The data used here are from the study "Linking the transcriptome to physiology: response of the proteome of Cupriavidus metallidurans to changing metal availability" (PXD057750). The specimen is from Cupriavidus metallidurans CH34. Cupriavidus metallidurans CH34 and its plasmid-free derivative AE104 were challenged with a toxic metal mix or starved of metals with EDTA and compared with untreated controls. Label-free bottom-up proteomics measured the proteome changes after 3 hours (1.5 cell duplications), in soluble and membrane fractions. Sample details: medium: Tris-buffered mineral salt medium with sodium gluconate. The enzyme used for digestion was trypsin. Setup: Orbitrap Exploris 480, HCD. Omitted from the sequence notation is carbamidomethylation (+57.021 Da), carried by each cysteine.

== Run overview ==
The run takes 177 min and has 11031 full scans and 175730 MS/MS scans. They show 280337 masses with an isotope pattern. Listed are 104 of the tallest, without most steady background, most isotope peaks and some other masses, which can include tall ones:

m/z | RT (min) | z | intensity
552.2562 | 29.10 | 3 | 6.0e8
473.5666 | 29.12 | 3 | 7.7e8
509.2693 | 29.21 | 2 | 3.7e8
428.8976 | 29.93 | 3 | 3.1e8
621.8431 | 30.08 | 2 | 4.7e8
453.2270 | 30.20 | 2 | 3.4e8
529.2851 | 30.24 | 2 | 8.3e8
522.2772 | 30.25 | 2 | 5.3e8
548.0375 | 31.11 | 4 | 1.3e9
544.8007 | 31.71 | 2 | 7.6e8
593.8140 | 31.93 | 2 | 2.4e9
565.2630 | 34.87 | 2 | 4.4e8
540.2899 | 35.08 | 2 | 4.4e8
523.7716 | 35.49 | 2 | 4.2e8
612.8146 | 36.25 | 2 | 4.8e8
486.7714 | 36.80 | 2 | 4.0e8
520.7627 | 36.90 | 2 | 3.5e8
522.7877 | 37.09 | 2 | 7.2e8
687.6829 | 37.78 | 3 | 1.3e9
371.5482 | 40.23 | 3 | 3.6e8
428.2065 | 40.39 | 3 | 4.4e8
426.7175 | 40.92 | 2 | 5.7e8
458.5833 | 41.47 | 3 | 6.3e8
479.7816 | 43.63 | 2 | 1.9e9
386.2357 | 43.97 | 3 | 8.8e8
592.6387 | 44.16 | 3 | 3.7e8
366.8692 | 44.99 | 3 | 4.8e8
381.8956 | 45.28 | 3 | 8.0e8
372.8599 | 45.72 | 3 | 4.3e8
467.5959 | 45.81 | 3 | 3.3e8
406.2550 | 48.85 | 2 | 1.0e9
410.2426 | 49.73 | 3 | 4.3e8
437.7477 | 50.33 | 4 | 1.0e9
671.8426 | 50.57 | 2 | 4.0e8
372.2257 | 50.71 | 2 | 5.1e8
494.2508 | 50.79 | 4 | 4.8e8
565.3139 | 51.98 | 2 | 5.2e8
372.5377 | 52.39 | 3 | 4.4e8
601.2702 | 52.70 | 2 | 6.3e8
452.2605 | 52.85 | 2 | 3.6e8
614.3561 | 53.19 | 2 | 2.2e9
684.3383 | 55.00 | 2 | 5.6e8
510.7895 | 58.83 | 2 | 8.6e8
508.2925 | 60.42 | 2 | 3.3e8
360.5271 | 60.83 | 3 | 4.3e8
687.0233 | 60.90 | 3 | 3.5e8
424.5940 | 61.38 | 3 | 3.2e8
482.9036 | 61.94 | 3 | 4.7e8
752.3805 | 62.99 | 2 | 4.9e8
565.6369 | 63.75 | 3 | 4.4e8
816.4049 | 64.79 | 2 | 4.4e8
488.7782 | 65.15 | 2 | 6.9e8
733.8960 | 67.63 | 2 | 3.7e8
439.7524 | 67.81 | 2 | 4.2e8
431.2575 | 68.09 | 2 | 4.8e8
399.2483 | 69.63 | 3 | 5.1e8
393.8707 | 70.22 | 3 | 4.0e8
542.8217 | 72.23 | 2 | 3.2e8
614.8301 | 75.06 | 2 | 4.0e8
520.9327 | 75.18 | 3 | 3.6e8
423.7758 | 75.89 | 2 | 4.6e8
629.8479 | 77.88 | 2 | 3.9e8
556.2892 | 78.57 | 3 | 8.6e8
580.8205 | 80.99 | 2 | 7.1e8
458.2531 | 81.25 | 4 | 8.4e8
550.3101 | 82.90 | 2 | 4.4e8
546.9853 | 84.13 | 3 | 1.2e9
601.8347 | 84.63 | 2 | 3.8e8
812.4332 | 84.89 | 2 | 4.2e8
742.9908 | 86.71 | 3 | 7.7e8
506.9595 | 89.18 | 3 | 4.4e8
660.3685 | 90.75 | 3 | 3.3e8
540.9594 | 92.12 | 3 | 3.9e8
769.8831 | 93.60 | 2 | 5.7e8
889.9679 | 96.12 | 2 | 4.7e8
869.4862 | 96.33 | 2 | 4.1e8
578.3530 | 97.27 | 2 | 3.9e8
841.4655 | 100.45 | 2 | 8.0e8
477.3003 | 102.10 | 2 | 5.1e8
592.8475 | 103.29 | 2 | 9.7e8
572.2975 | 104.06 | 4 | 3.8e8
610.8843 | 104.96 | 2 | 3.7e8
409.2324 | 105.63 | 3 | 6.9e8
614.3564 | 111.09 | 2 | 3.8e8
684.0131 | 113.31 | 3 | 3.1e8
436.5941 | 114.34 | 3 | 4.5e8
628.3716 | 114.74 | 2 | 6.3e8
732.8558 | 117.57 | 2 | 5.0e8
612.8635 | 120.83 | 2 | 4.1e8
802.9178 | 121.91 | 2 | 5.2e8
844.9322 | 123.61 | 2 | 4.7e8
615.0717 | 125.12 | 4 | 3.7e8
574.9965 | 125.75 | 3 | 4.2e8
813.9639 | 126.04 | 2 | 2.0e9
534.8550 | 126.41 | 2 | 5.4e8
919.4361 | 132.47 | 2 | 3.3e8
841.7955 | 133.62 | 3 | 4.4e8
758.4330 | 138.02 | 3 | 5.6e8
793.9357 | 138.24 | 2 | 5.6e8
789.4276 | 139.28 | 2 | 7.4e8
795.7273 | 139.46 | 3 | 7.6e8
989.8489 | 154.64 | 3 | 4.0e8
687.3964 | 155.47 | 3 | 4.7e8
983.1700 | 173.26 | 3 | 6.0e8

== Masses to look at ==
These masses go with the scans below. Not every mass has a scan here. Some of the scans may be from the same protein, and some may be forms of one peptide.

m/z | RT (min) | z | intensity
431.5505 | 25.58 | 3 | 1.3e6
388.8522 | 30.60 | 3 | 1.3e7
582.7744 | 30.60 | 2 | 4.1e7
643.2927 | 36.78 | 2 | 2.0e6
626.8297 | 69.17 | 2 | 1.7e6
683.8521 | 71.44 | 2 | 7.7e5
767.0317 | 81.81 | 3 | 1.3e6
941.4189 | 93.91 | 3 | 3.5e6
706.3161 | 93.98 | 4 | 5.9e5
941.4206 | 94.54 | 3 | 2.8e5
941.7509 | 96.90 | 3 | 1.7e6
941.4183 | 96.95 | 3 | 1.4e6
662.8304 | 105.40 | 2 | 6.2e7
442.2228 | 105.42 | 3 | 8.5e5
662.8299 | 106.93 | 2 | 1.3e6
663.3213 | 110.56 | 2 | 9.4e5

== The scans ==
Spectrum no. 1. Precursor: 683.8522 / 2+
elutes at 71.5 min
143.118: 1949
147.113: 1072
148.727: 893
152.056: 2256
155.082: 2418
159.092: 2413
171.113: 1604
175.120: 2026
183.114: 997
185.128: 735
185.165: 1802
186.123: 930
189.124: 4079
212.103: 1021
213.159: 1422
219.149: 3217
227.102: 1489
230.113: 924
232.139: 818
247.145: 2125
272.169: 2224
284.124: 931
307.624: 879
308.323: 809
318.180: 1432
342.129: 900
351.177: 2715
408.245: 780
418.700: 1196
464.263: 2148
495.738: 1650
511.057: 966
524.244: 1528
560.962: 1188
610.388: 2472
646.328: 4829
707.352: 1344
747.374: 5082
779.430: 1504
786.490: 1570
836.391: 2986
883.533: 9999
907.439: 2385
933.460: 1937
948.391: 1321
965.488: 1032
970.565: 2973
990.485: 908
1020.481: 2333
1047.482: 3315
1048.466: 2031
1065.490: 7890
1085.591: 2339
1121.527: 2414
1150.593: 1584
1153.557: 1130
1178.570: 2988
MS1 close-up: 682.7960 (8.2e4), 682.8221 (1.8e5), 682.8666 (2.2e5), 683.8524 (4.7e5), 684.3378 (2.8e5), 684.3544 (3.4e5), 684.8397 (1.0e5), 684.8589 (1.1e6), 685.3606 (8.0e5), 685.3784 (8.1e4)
Top hit: NVHIGADEATGLVA (confidence 99%)
Protein: N-acetyl-gamma-glutamyl-phosphate reductase (argC1, Q1LS42)
Labelled peaks: 1065.490 = b11, 189.124 = y2, 1047.482 = b11-H2O, 1178.570 = b12, 836.391 = b8, 351.177 = b3, 907.439 = b9, 464.263 = b4, 1048.466 = b11-NH3, 495.738 = b10-H2O++, 171.113 = y2-H2O, 1150.593 = a12, 524.244 = b11-H2O++, 707.352 = b7, 418.700 = b8++, 212.103 = internal-ATG-H2O, 186.123 = a2, 230.113 = internal-ATG

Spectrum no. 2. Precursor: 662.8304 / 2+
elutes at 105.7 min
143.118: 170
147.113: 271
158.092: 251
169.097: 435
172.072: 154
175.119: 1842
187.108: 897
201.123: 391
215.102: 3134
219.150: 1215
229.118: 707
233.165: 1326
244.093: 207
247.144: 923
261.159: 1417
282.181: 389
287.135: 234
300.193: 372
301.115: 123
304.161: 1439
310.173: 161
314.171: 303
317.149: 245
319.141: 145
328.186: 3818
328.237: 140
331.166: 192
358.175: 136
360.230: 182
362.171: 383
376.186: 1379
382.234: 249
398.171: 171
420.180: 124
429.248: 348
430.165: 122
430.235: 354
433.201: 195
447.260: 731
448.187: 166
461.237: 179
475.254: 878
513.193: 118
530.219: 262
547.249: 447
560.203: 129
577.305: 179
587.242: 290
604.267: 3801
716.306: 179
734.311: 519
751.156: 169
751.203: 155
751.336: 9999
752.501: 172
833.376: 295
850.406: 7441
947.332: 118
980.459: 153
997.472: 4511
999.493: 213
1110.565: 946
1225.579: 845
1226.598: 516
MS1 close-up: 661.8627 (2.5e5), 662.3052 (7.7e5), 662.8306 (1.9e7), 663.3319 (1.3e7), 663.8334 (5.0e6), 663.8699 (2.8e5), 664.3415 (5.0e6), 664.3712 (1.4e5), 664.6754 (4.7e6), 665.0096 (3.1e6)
Top hit: VDLFVFGNEER (confidence 99%)
Protein: N-acetyl-gamma-glutamyl-phosphate reductase (argC1, Q1LS42)
Labelled peaks: 751.336 = y6, 850.406 = y7, 997.472 = y8, 328.186 = b3, 604.267 = y5, 215.102 = b2, 175.119 = y1, 304.161 = y2, 261.159 = internal-LF, 376.186 = internal-DLF, 233.165 = internal-LF-CO, 219.150 = internal-FV-CO, 1110.565 = y9, 247.144 = internal-FV, 187.108 = a2, 475.254 = b4, 1225.579 = y10, 447.260 = a4, 229.118 = internal-DL, 734.311 = y6-NH3, 547.249 = y4, 201.123 = internal-DL-CO, 300.193 = a3, 833.376 = y7-NH3, 587.242 = y5-NH3, 530.219 = y4-NH3, 158.092 = y1-NH3, 287.135 = y2-NH3, 244.093 = internal-NE, 433.201 = y3, 360.230 = internal-LFV, 310.173 = b3-H2O, 172.072 = internal-GN, 319.141 = internal-FGN, 301.115 = internal-GNE

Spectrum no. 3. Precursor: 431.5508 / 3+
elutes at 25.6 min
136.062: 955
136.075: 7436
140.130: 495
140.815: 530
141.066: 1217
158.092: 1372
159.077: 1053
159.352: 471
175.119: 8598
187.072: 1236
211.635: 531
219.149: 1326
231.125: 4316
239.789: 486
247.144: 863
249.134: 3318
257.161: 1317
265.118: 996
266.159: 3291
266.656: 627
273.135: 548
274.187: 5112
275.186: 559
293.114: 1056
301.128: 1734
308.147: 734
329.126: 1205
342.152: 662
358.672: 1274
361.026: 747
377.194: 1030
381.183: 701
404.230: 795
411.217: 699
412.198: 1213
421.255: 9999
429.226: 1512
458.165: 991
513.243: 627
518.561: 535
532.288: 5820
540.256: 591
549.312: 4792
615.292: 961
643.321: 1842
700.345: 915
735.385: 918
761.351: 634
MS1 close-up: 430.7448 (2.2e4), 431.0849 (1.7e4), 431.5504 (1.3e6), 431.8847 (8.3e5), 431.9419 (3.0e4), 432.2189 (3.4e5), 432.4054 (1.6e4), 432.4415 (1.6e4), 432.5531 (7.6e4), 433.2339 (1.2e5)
Top hit: KHYEGEQFVR (confidence 99%)
Protein: N-acetyl-gamma-glutamyl-phosphate reductase (argC1, Q1LS42)
Labelled peaks: 421.255 = y3, 175.119 = y1, 136.075 = immonium Y, 532.288 = y4-NH3, 274.187 = y2, 549.312 = y4, 249.134 = b2-NH3, 266.159 = b2, 301.128 = internal-HY, 429.226 = b3, 158.092 = y1-NH3, 219.149 = internal-FV-CO, 257.161 = y2-NH3, 187.072 = internal-EG, 412.198 = b3-NH3, 293.114 = internal-YE, 159.077 = internal-EG-CO, 265.118 = internal-YE-CO, 615.292 = b5, 735.385 = y6, 247.144 = internal-FV, 404.230 = y3-NH3, 308.147 = b5++, 411.217 = b3-H2O, 540.256 = b4-H2O, 273.135 = internal-HY-CO

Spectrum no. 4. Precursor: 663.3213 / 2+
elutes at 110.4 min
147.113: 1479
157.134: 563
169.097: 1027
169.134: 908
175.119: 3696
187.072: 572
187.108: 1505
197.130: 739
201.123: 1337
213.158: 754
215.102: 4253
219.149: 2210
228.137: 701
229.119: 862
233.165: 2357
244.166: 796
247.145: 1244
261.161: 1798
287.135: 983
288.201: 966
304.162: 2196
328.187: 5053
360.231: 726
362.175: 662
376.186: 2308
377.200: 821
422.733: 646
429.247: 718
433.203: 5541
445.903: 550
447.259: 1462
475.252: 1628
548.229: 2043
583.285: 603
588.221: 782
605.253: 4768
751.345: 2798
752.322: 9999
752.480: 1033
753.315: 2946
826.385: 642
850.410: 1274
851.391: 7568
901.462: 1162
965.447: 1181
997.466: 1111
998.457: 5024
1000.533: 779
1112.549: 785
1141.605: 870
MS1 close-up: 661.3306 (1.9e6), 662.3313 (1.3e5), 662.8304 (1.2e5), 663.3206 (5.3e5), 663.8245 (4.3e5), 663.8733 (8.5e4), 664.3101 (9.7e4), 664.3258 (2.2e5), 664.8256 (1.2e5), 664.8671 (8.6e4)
Compared with scan 2, this peptide measures about 0.98 Da heavier. Recurring here: scan 2's b2, b3, b4, y1, y2 and y3. Moved by the same mass: scan 2's y4 to 548.229, y5 to 605.253, y6 to 752.322, y7 to 851.391, y8 to 998.457.
Top hit: VDLFVFGN[+0.9840]EER (confidence 98%)
Protein: N-acetyl-gamma-glutamyl-phosphate reductase (argC1, Q1LS42)
Labelled peaks: 752.322 = y6, 851.391 = y7, 433.203 = y3, 328.187 = b3, 998.457 = y8, 605.253 = y5, 215.102 = b2, 175.119 = y1, 233.165 = internal-LF-CO, 376.186 = internal-DLF, 219.149 = internal-FV-CO, 304.162 = y2, 548.229 = y4, 261.161 = internal-LF, 475.252 = b4, 187.108 = a2, 447.259 = a4, 201.123 = internal-DL-CO, 247.145 = internal-FV, 287.135 = y2-NH3, 229.119 = internal-DL, 588.221 = y5-NH3, 360.231 = internal-LFV

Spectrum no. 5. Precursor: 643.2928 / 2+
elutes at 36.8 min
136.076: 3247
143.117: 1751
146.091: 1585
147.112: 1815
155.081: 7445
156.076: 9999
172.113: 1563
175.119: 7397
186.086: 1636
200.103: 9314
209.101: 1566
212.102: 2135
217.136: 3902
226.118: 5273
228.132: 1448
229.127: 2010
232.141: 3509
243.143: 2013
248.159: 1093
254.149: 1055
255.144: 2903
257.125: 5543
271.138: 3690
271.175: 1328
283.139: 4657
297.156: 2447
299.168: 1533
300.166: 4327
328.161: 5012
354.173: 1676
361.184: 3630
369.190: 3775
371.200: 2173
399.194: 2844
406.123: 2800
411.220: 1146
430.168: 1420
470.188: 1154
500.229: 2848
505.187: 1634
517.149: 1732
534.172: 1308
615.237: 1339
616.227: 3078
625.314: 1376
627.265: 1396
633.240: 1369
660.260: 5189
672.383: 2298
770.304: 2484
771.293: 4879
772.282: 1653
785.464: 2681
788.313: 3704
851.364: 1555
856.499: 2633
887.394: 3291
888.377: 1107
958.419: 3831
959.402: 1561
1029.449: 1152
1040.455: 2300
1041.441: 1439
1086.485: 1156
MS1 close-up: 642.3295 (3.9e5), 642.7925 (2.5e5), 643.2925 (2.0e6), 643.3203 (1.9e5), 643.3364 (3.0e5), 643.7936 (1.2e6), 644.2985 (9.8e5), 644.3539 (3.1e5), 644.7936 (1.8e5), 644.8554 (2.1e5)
Top hit: GAAGAAVQCMNVH (confidence 99%)
Protein: N-acetyl-gamma-glutamyl-phosphate reductase (argC1, Q1LS42)
Labelled peaks: 156.076 = y1, 200.103 = b3, 257.125 = b4, 660.260 = y5, 328.161 = b5, 771.293 = y6-NH3, 300.166 = a5, 958.419 = y8, 369.190 = y3, 788.313 = y6, 271.138 = internal-AAGA, 887.394 = y7, 255.144 = y2, 500.229 = y4, 399.194 = b6, 406.123 = internal-CMN, 505.187 = internal-CMNV, 1086.485 = y10, 1029.449 = y9

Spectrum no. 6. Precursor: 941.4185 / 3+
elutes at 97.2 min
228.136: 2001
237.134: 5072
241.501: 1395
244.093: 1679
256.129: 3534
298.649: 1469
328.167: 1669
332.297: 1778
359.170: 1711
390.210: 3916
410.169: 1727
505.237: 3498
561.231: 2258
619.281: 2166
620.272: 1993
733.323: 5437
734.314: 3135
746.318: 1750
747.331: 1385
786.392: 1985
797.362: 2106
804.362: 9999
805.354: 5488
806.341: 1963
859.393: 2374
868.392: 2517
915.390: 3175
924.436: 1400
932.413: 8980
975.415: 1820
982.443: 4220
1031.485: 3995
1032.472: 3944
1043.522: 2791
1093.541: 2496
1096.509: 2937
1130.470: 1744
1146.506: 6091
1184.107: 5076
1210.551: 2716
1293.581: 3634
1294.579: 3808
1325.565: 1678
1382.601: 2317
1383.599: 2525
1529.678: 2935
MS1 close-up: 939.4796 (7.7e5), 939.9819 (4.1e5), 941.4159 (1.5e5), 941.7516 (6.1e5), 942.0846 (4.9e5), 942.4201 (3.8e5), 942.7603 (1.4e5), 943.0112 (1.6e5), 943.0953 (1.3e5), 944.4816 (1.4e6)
Top hit: VHPFNSDANLDN[+0.9840]GFFDVQANNDTNR (confidence 95%)
Protein: N-acetyl-gamma-glutamyl-phosphate reductase (argC1, Q1LS42)
Labelled peaks: 804.362 = y7, 932.413 = y8, 1146.506 = y10, 733.323 = y6, 237.134 = b2, 982.443 = b9, 1031.485 = y9, 390.210 = y3, 1294.579 = y11 iso1, 1293.581 = y11, 505.237 = y4, 915.390 = y8-NH3, 1529.678 = b14, 1210.551 = b11, 1383.599 = b13 iso1, 868.392 = b8, 1382.601 = b13, 561.231 = internal-PFNSD, 619.281 = y5, 797.362 = b7, 228.136 = internal-NL, 410.169 = internal-FFD, 359.170 = internal-PFN, 1325.565 = b12

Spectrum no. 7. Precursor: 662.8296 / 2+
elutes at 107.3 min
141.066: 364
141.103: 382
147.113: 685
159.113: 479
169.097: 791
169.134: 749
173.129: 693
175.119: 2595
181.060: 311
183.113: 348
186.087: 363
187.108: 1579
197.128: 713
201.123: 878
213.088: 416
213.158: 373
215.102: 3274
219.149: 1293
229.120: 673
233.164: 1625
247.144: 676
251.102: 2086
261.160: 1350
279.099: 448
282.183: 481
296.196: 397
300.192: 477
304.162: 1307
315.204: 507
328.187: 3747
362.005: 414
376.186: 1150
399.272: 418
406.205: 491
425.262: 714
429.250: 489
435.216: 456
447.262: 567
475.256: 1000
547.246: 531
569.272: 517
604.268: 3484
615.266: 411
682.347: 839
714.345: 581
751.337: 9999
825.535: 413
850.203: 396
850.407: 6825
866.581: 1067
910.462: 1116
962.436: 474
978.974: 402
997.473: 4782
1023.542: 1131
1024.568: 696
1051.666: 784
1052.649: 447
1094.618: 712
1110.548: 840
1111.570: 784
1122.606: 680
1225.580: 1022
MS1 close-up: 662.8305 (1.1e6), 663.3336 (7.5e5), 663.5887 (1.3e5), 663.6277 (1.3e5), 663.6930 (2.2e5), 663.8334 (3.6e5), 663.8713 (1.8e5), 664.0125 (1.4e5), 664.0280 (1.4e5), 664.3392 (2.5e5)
Same precursor as scan 2, but 2 min later. The peaks in common include scan 2's y2, y4, y5, y6, y7, y8, y9 and y10.
Top hit: VDLFVFGNEER (confidence 99%)
Protein: N-acetyl-gamma-glutamyl-phosphate reductase (argC1, Q1LS42)
Labelled peaks: 751.337 = y6, 850.407 = y7, 997.473 = y8, 328.187 = b3, 604.268 = y5, 215.102 = b2, 175.119 = y1, 233.164 = internal-LF-CO, 187.108 = a2, 261.160 = internal-LF, 304.162 = y2, 219.149 = internal-FV-CO, 376.186 = internal-DLF, 1225.580 = y10, 475.256 = b4, 201.123 = internal-DL-CO, 1110.548 = y9, 247.144 = internal-FV, 229.120 = internal-DL, 447.262 = a4, 547.246 = y4, 300.192 = a3

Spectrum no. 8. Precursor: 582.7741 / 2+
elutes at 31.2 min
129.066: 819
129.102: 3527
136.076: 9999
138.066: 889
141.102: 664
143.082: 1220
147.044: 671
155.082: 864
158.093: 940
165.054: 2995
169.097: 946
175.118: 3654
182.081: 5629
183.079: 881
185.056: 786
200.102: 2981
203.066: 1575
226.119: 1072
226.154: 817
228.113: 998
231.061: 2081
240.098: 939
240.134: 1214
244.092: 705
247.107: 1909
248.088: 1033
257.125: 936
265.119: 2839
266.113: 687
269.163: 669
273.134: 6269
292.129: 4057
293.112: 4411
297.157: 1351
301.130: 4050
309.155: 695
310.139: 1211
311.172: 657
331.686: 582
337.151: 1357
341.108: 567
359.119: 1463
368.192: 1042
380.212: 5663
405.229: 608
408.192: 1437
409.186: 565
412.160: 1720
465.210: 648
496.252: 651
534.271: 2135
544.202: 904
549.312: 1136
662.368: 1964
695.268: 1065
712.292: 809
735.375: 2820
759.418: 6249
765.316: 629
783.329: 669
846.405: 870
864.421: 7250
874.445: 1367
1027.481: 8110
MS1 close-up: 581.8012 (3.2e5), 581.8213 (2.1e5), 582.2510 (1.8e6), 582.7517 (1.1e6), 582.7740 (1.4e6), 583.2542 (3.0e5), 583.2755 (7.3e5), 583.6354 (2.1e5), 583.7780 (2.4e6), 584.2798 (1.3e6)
Relative to scan 3, this peptide measures about 128.10 Da lighter. Shared peaks include that scan's y1, y4 and y6. Moved by the same mass: scan 3's b3 to 301.130 (b2 here).
Top hit: HYEGEQFVR (confidence 99%)
Protein: N-acetyl-gamma-glutamyl-phosphate reductase (argC1, Q1LS42)
Labelled peaks: 136.076 = immonium Y, 1027.481 = y8, 864.421 = y7, 273.134 = a2, 301.130 = b2, 175.118 = y1, 735.375 = y6, 412.160 = b3-H2O, 549.312 = y4, 368.192 = y6++, 158.093 = y1-NH3, 846.405 = y7-H2O

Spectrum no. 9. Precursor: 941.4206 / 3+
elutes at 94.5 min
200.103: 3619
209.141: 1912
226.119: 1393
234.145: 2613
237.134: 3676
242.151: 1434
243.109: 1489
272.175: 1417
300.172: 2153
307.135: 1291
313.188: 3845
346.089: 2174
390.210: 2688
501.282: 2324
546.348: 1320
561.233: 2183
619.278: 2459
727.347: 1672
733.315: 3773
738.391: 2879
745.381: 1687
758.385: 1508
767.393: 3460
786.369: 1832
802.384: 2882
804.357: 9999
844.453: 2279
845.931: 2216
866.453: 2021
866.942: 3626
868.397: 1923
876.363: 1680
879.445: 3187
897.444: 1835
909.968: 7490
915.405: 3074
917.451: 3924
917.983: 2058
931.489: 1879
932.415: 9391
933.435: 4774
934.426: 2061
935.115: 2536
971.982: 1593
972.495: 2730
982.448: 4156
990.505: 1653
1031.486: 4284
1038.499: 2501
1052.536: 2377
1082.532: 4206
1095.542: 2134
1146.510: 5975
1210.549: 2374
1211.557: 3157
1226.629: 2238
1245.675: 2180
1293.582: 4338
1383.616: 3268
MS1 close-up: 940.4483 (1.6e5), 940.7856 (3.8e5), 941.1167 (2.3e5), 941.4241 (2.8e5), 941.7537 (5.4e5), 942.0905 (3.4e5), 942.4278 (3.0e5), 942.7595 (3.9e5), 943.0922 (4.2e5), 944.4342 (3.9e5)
Same precursor as scan 6, but 3 min earlier. Shared peaks include that scan's y3, y5, y6, y7, y8, y9, y10 and y11.
Top hit: VHPFNSDANLDN[+0.9840]GFFDVQANNDTNR (confidence 75%); else VHPFNSDANLDNGFFDVQANNDTNR with an M+1 precursor (confidence 10%)
Protein: N-acetyl-gamma-glutamyl-phosphate reductase (argC1, Q1LS42)
Labelled peaks for the first candidate: 804.357 = y7, 932.415 = y8, 1146.510 = y10, 1293.582 = y11, 1031.486 = y9, 982.448 = b9, 733.315 = y6, 237.134 = b2, 1211.557 = b11 iso1, 390.210 = y3, 619.278 = y5, 1210.549 = b11, 561.233 = internal-PFNSD, 868.397 = b8, 209.141 = a2

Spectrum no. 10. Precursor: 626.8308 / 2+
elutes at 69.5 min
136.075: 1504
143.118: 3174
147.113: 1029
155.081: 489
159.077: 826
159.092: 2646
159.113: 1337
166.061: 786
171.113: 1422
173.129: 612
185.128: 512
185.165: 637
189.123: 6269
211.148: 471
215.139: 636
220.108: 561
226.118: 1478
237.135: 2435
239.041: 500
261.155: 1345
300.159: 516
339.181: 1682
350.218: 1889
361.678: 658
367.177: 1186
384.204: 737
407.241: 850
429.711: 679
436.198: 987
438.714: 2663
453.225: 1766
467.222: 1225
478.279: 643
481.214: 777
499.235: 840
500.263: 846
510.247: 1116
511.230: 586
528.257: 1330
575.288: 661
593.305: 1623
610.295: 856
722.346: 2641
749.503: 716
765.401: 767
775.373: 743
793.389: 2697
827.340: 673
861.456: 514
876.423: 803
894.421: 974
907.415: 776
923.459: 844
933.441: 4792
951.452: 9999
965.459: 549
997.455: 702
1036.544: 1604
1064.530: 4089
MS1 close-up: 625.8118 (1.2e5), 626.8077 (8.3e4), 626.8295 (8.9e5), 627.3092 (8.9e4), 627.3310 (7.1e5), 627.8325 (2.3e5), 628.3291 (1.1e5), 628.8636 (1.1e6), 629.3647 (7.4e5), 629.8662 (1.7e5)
Compared with scan 1, this peptide measures about 114.04 Da lighter. Recurring here: scan 1's y2. Shifted by that mass, divided by the ion's charge: scan 1's b3 to 237.135 (b2 here), b4 to 350.218 (b3 here), b7 to 593.305 (b6 here), b8 to 722.346 (b7 here), b8++ to 361.678 (b7++ here).
Top hit: VHIGADEATGLVA (confidence 99%)
Protein: N-acetyl-gamma-glutamyl-phosphate reductase (argC1, Q1LS42)
Labelled peaks: 951.452 = b10, 189.123 = y2, 933.441 = b10-H2O, 1064.530 = b11, 793.389 = b8, 438.714 = b9-H2O++, 722.346 = b7, 237.135 = b2, 350.218 = b3, 593.305 = b6, 1036.544 = a11, 171.113 = y2-H2O, 467.222 = b10-H2O++, 894.421 = b9, 407.241 = b4, 923.459 = a10, 159.077 = internal-TG, 876.423 = b9-H2O, 775.373 = y8, 575.288 = b6-H2O, 361.678 = b7++, 478.279 = b5

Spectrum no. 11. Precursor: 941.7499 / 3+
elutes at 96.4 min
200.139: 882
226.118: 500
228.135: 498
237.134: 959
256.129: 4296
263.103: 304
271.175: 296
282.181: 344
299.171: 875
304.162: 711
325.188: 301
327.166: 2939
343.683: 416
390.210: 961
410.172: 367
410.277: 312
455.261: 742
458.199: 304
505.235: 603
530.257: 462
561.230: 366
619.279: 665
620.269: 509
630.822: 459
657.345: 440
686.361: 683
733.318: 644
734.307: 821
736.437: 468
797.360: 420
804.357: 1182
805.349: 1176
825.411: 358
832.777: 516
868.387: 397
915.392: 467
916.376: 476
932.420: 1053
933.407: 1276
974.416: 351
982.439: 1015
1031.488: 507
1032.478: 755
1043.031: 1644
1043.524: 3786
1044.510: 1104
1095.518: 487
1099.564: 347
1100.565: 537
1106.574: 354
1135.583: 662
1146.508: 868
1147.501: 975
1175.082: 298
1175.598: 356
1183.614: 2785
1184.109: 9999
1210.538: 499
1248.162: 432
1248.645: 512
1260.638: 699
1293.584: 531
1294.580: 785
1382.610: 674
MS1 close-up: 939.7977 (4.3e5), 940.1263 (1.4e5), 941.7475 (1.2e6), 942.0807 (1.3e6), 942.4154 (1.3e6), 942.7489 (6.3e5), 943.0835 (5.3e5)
Top hit: VHPFNSDANLDN[+0.9840]GFFDVQANNDTNR with an M+1 precursor (confidence 85%); else something else (confidence 15%)
Protein: N-acetyl-gamma-glutamyl-phosphate reductase (argC1, Q1LS42)
Labelled peaks: 804.357 = y7, 932.420 = y8, 982.439 = b9, 1147.501 = y10 iso1, 390.210 = y3, 237.134 = b2, 299.171 = internal-ANL, 1146.508 = y10, 1294.580 = y11 iso1, 1382.610 = b13, 619.279 = y5, 733.318 = y6, 505.235 = y4, 1293.584 = y11, 1031.488 = y9, 1210.538 = b11, 1095.518 = b10, 915.392 = y8-NH3, 797.360 = b7, 868.387 = b8, 410.172 = internal-FFD, 561.230 = internal-PFNSD, 458.199 = y8-NH3++

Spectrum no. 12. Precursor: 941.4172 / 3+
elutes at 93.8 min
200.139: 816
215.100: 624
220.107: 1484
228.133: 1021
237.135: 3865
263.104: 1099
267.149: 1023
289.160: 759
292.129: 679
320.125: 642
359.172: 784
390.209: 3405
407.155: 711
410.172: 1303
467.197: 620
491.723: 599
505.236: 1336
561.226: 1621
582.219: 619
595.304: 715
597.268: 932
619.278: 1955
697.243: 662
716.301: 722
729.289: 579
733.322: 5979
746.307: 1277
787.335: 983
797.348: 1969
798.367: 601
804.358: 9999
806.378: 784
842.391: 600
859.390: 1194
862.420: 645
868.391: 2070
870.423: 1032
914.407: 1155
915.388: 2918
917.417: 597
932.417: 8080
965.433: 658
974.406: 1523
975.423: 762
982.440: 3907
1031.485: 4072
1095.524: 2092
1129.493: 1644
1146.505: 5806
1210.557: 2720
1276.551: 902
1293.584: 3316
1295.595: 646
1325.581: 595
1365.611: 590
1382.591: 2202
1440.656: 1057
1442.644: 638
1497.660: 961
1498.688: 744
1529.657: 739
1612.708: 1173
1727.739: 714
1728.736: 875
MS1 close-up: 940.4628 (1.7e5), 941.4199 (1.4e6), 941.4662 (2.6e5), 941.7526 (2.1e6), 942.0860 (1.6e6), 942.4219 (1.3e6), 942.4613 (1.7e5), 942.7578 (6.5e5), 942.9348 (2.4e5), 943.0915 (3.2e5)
Same precursor as scan 6, but 3 min earlier. Shared peaks include that scan's y4, y5, y6, y7, y8, y9, y10 and y11.
Top hit: VHPFNSDANLDN[+0.9840]GFFDVQANNDTNR (confidence 99%)
Protein: N-acetyl-gamma-glutamyl-phosphate reductase (argC1, Q1LS42)
Labelled peaks: 804.358 = y7, 932.417 = y8, 733.322 = y6, 1146.505 = y10, 1031.485 = y9, 982.440 = b9, 237.135 = b2, 390.209 = y3, 1293.584 = y11, 915.388 = y8-NH3, 1210.557 = b11, 1382.591 = b13, 1095.524 = b10, 868.391 = b8, 797.348 = b7, 619.278 = y5, 1129.493 = y10-NH3, 561.226 = internal-PFNSD, 505.236 = y4, 410.172 = internal-FFD, 1612.708 = y14, 914.407 = y8-H2O, 263.104 = internal-FD, 1440.656 = y12, 228.133 = internal-NL, 787.335 = y7-NH3, 1497.660 = y13, 597.268 = b11-NH3++, 1276.551 = y11-NH3, 1728.736 = y15 iso1, 200.139 = internal-NL-CO, 359.172 = internal-PFN, 289.160 = y2, 1529.657 = b14, 716.301 = y6-NH3, 595.304 = b5, 1727.739 = y15, 320.125 = internal-N[+0.9840]GF, 215.100 = internal-DV, 491.723 = b9++, 1325.581 = b12

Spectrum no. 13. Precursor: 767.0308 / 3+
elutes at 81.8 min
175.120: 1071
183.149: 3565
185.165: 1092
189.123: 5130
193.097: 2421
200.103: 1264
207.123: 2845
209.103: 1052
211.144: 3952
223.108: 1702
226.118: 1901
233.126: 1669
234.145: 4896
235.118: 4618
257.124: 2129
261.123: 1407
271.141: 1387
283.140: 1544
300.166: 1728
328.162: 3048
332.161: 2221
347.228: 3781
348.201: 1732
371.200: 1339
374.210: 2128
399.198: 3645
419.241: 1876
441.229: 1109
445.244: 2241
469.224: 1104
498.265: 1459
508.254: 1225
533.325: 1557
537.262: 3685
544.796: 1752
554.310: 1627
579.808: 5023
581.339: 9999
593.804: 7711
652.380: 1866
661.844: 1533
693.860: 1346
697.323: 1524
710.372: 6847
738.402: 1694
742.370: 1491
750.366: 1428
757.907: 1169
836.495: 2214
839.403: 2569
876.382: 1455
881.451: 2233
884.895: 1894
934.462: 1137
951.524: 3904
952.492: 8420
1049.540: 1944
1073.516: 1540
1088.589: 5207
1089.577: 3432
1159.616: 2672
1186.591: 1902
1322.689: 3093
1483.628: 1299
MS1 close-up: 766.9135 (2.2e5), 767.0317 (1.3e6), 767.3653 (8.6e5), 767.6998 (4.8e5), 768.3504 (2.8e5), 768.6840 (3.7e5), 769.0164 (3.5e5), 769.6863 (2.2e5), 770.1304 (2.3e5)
Relative to scan 5, this peptide measures about 1013.50 Da heavier. The peaks in common include scan 5's b3, b4, b5 and b6.
Top hit: GAAGAAVQCM[+15.9949]NVHIGADEATGLVA (confidence 90%)
Protein: N-acetyl-gamma-glutamyl-phosphate reductase (argC1, Q1LS42)
Labelled peaks: 189.123 = y2, 399.198 = b6, 328.162 = b5, 257.124 = b4, 884.895 = b18++, 300.166 = a5, 498.265 = b7, 876.382 = b18-NH3++, 200.103 = b3

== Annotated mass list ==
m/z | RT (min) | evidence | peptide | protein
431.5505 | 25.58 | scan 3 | KHYEGEQFVR | argC1
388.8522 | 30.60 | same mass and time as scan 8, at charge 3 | HYEGEQFVR | argC1
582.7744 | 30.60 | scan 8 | HYEGEQFVR | argC1
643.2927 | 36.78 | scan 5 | GAAGAAVQCMNVH | argC1
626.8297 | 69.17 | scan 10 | VHIGADEATGLVA | argC1
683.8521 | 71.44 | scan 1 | NVHIGADEATGLVA | argC1
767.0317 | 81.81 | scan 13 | GAAGAAVQCM[+15.9949]NVHIGADEATGLVA | argC1
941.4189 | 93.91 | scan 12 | VHPFNSDANLDN[+0.9840]GFFDVQANNDTNR | argC1
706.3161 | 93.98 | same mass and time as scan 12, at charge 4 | VHPFNSDANLDN[+0.9840]GFFDVQANNDTNR | argC1
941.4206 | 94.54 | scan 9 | VHPFNSDANLDN[+0.9840]GFFDVQANNDTNR (uncertain) | argC1
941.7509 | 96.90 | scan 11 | VHPFNSDANLDN[+0.9840]GFFDVQANNDTNR with an M+1 precursor | argC1
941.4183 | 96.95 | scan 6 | VHPFNSDANLDN[+0.9840]GFFDVQANNDTNR | argC1
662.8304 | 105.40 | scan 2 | VDLFVFGNEER | argC1
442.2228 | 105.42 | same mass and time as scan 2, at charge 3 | VDLFVFGNEER | argC1
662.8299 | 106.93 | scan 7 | VDLFVFGNEER | argC1
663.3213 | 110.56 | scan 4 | VDLFVFGN[+0.9840]EER | argC1

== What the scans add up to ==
- Scans 1, 2, 3, 4, 5, 6, 7, 8, 9, 10, 11, 12 and 13: 8 peptides of N-acetyl-gamma-glutamyl-phosphate reductase (argC1, Q1LS42). These scans cover residues 254-299 and 312-335 of its 335 residues.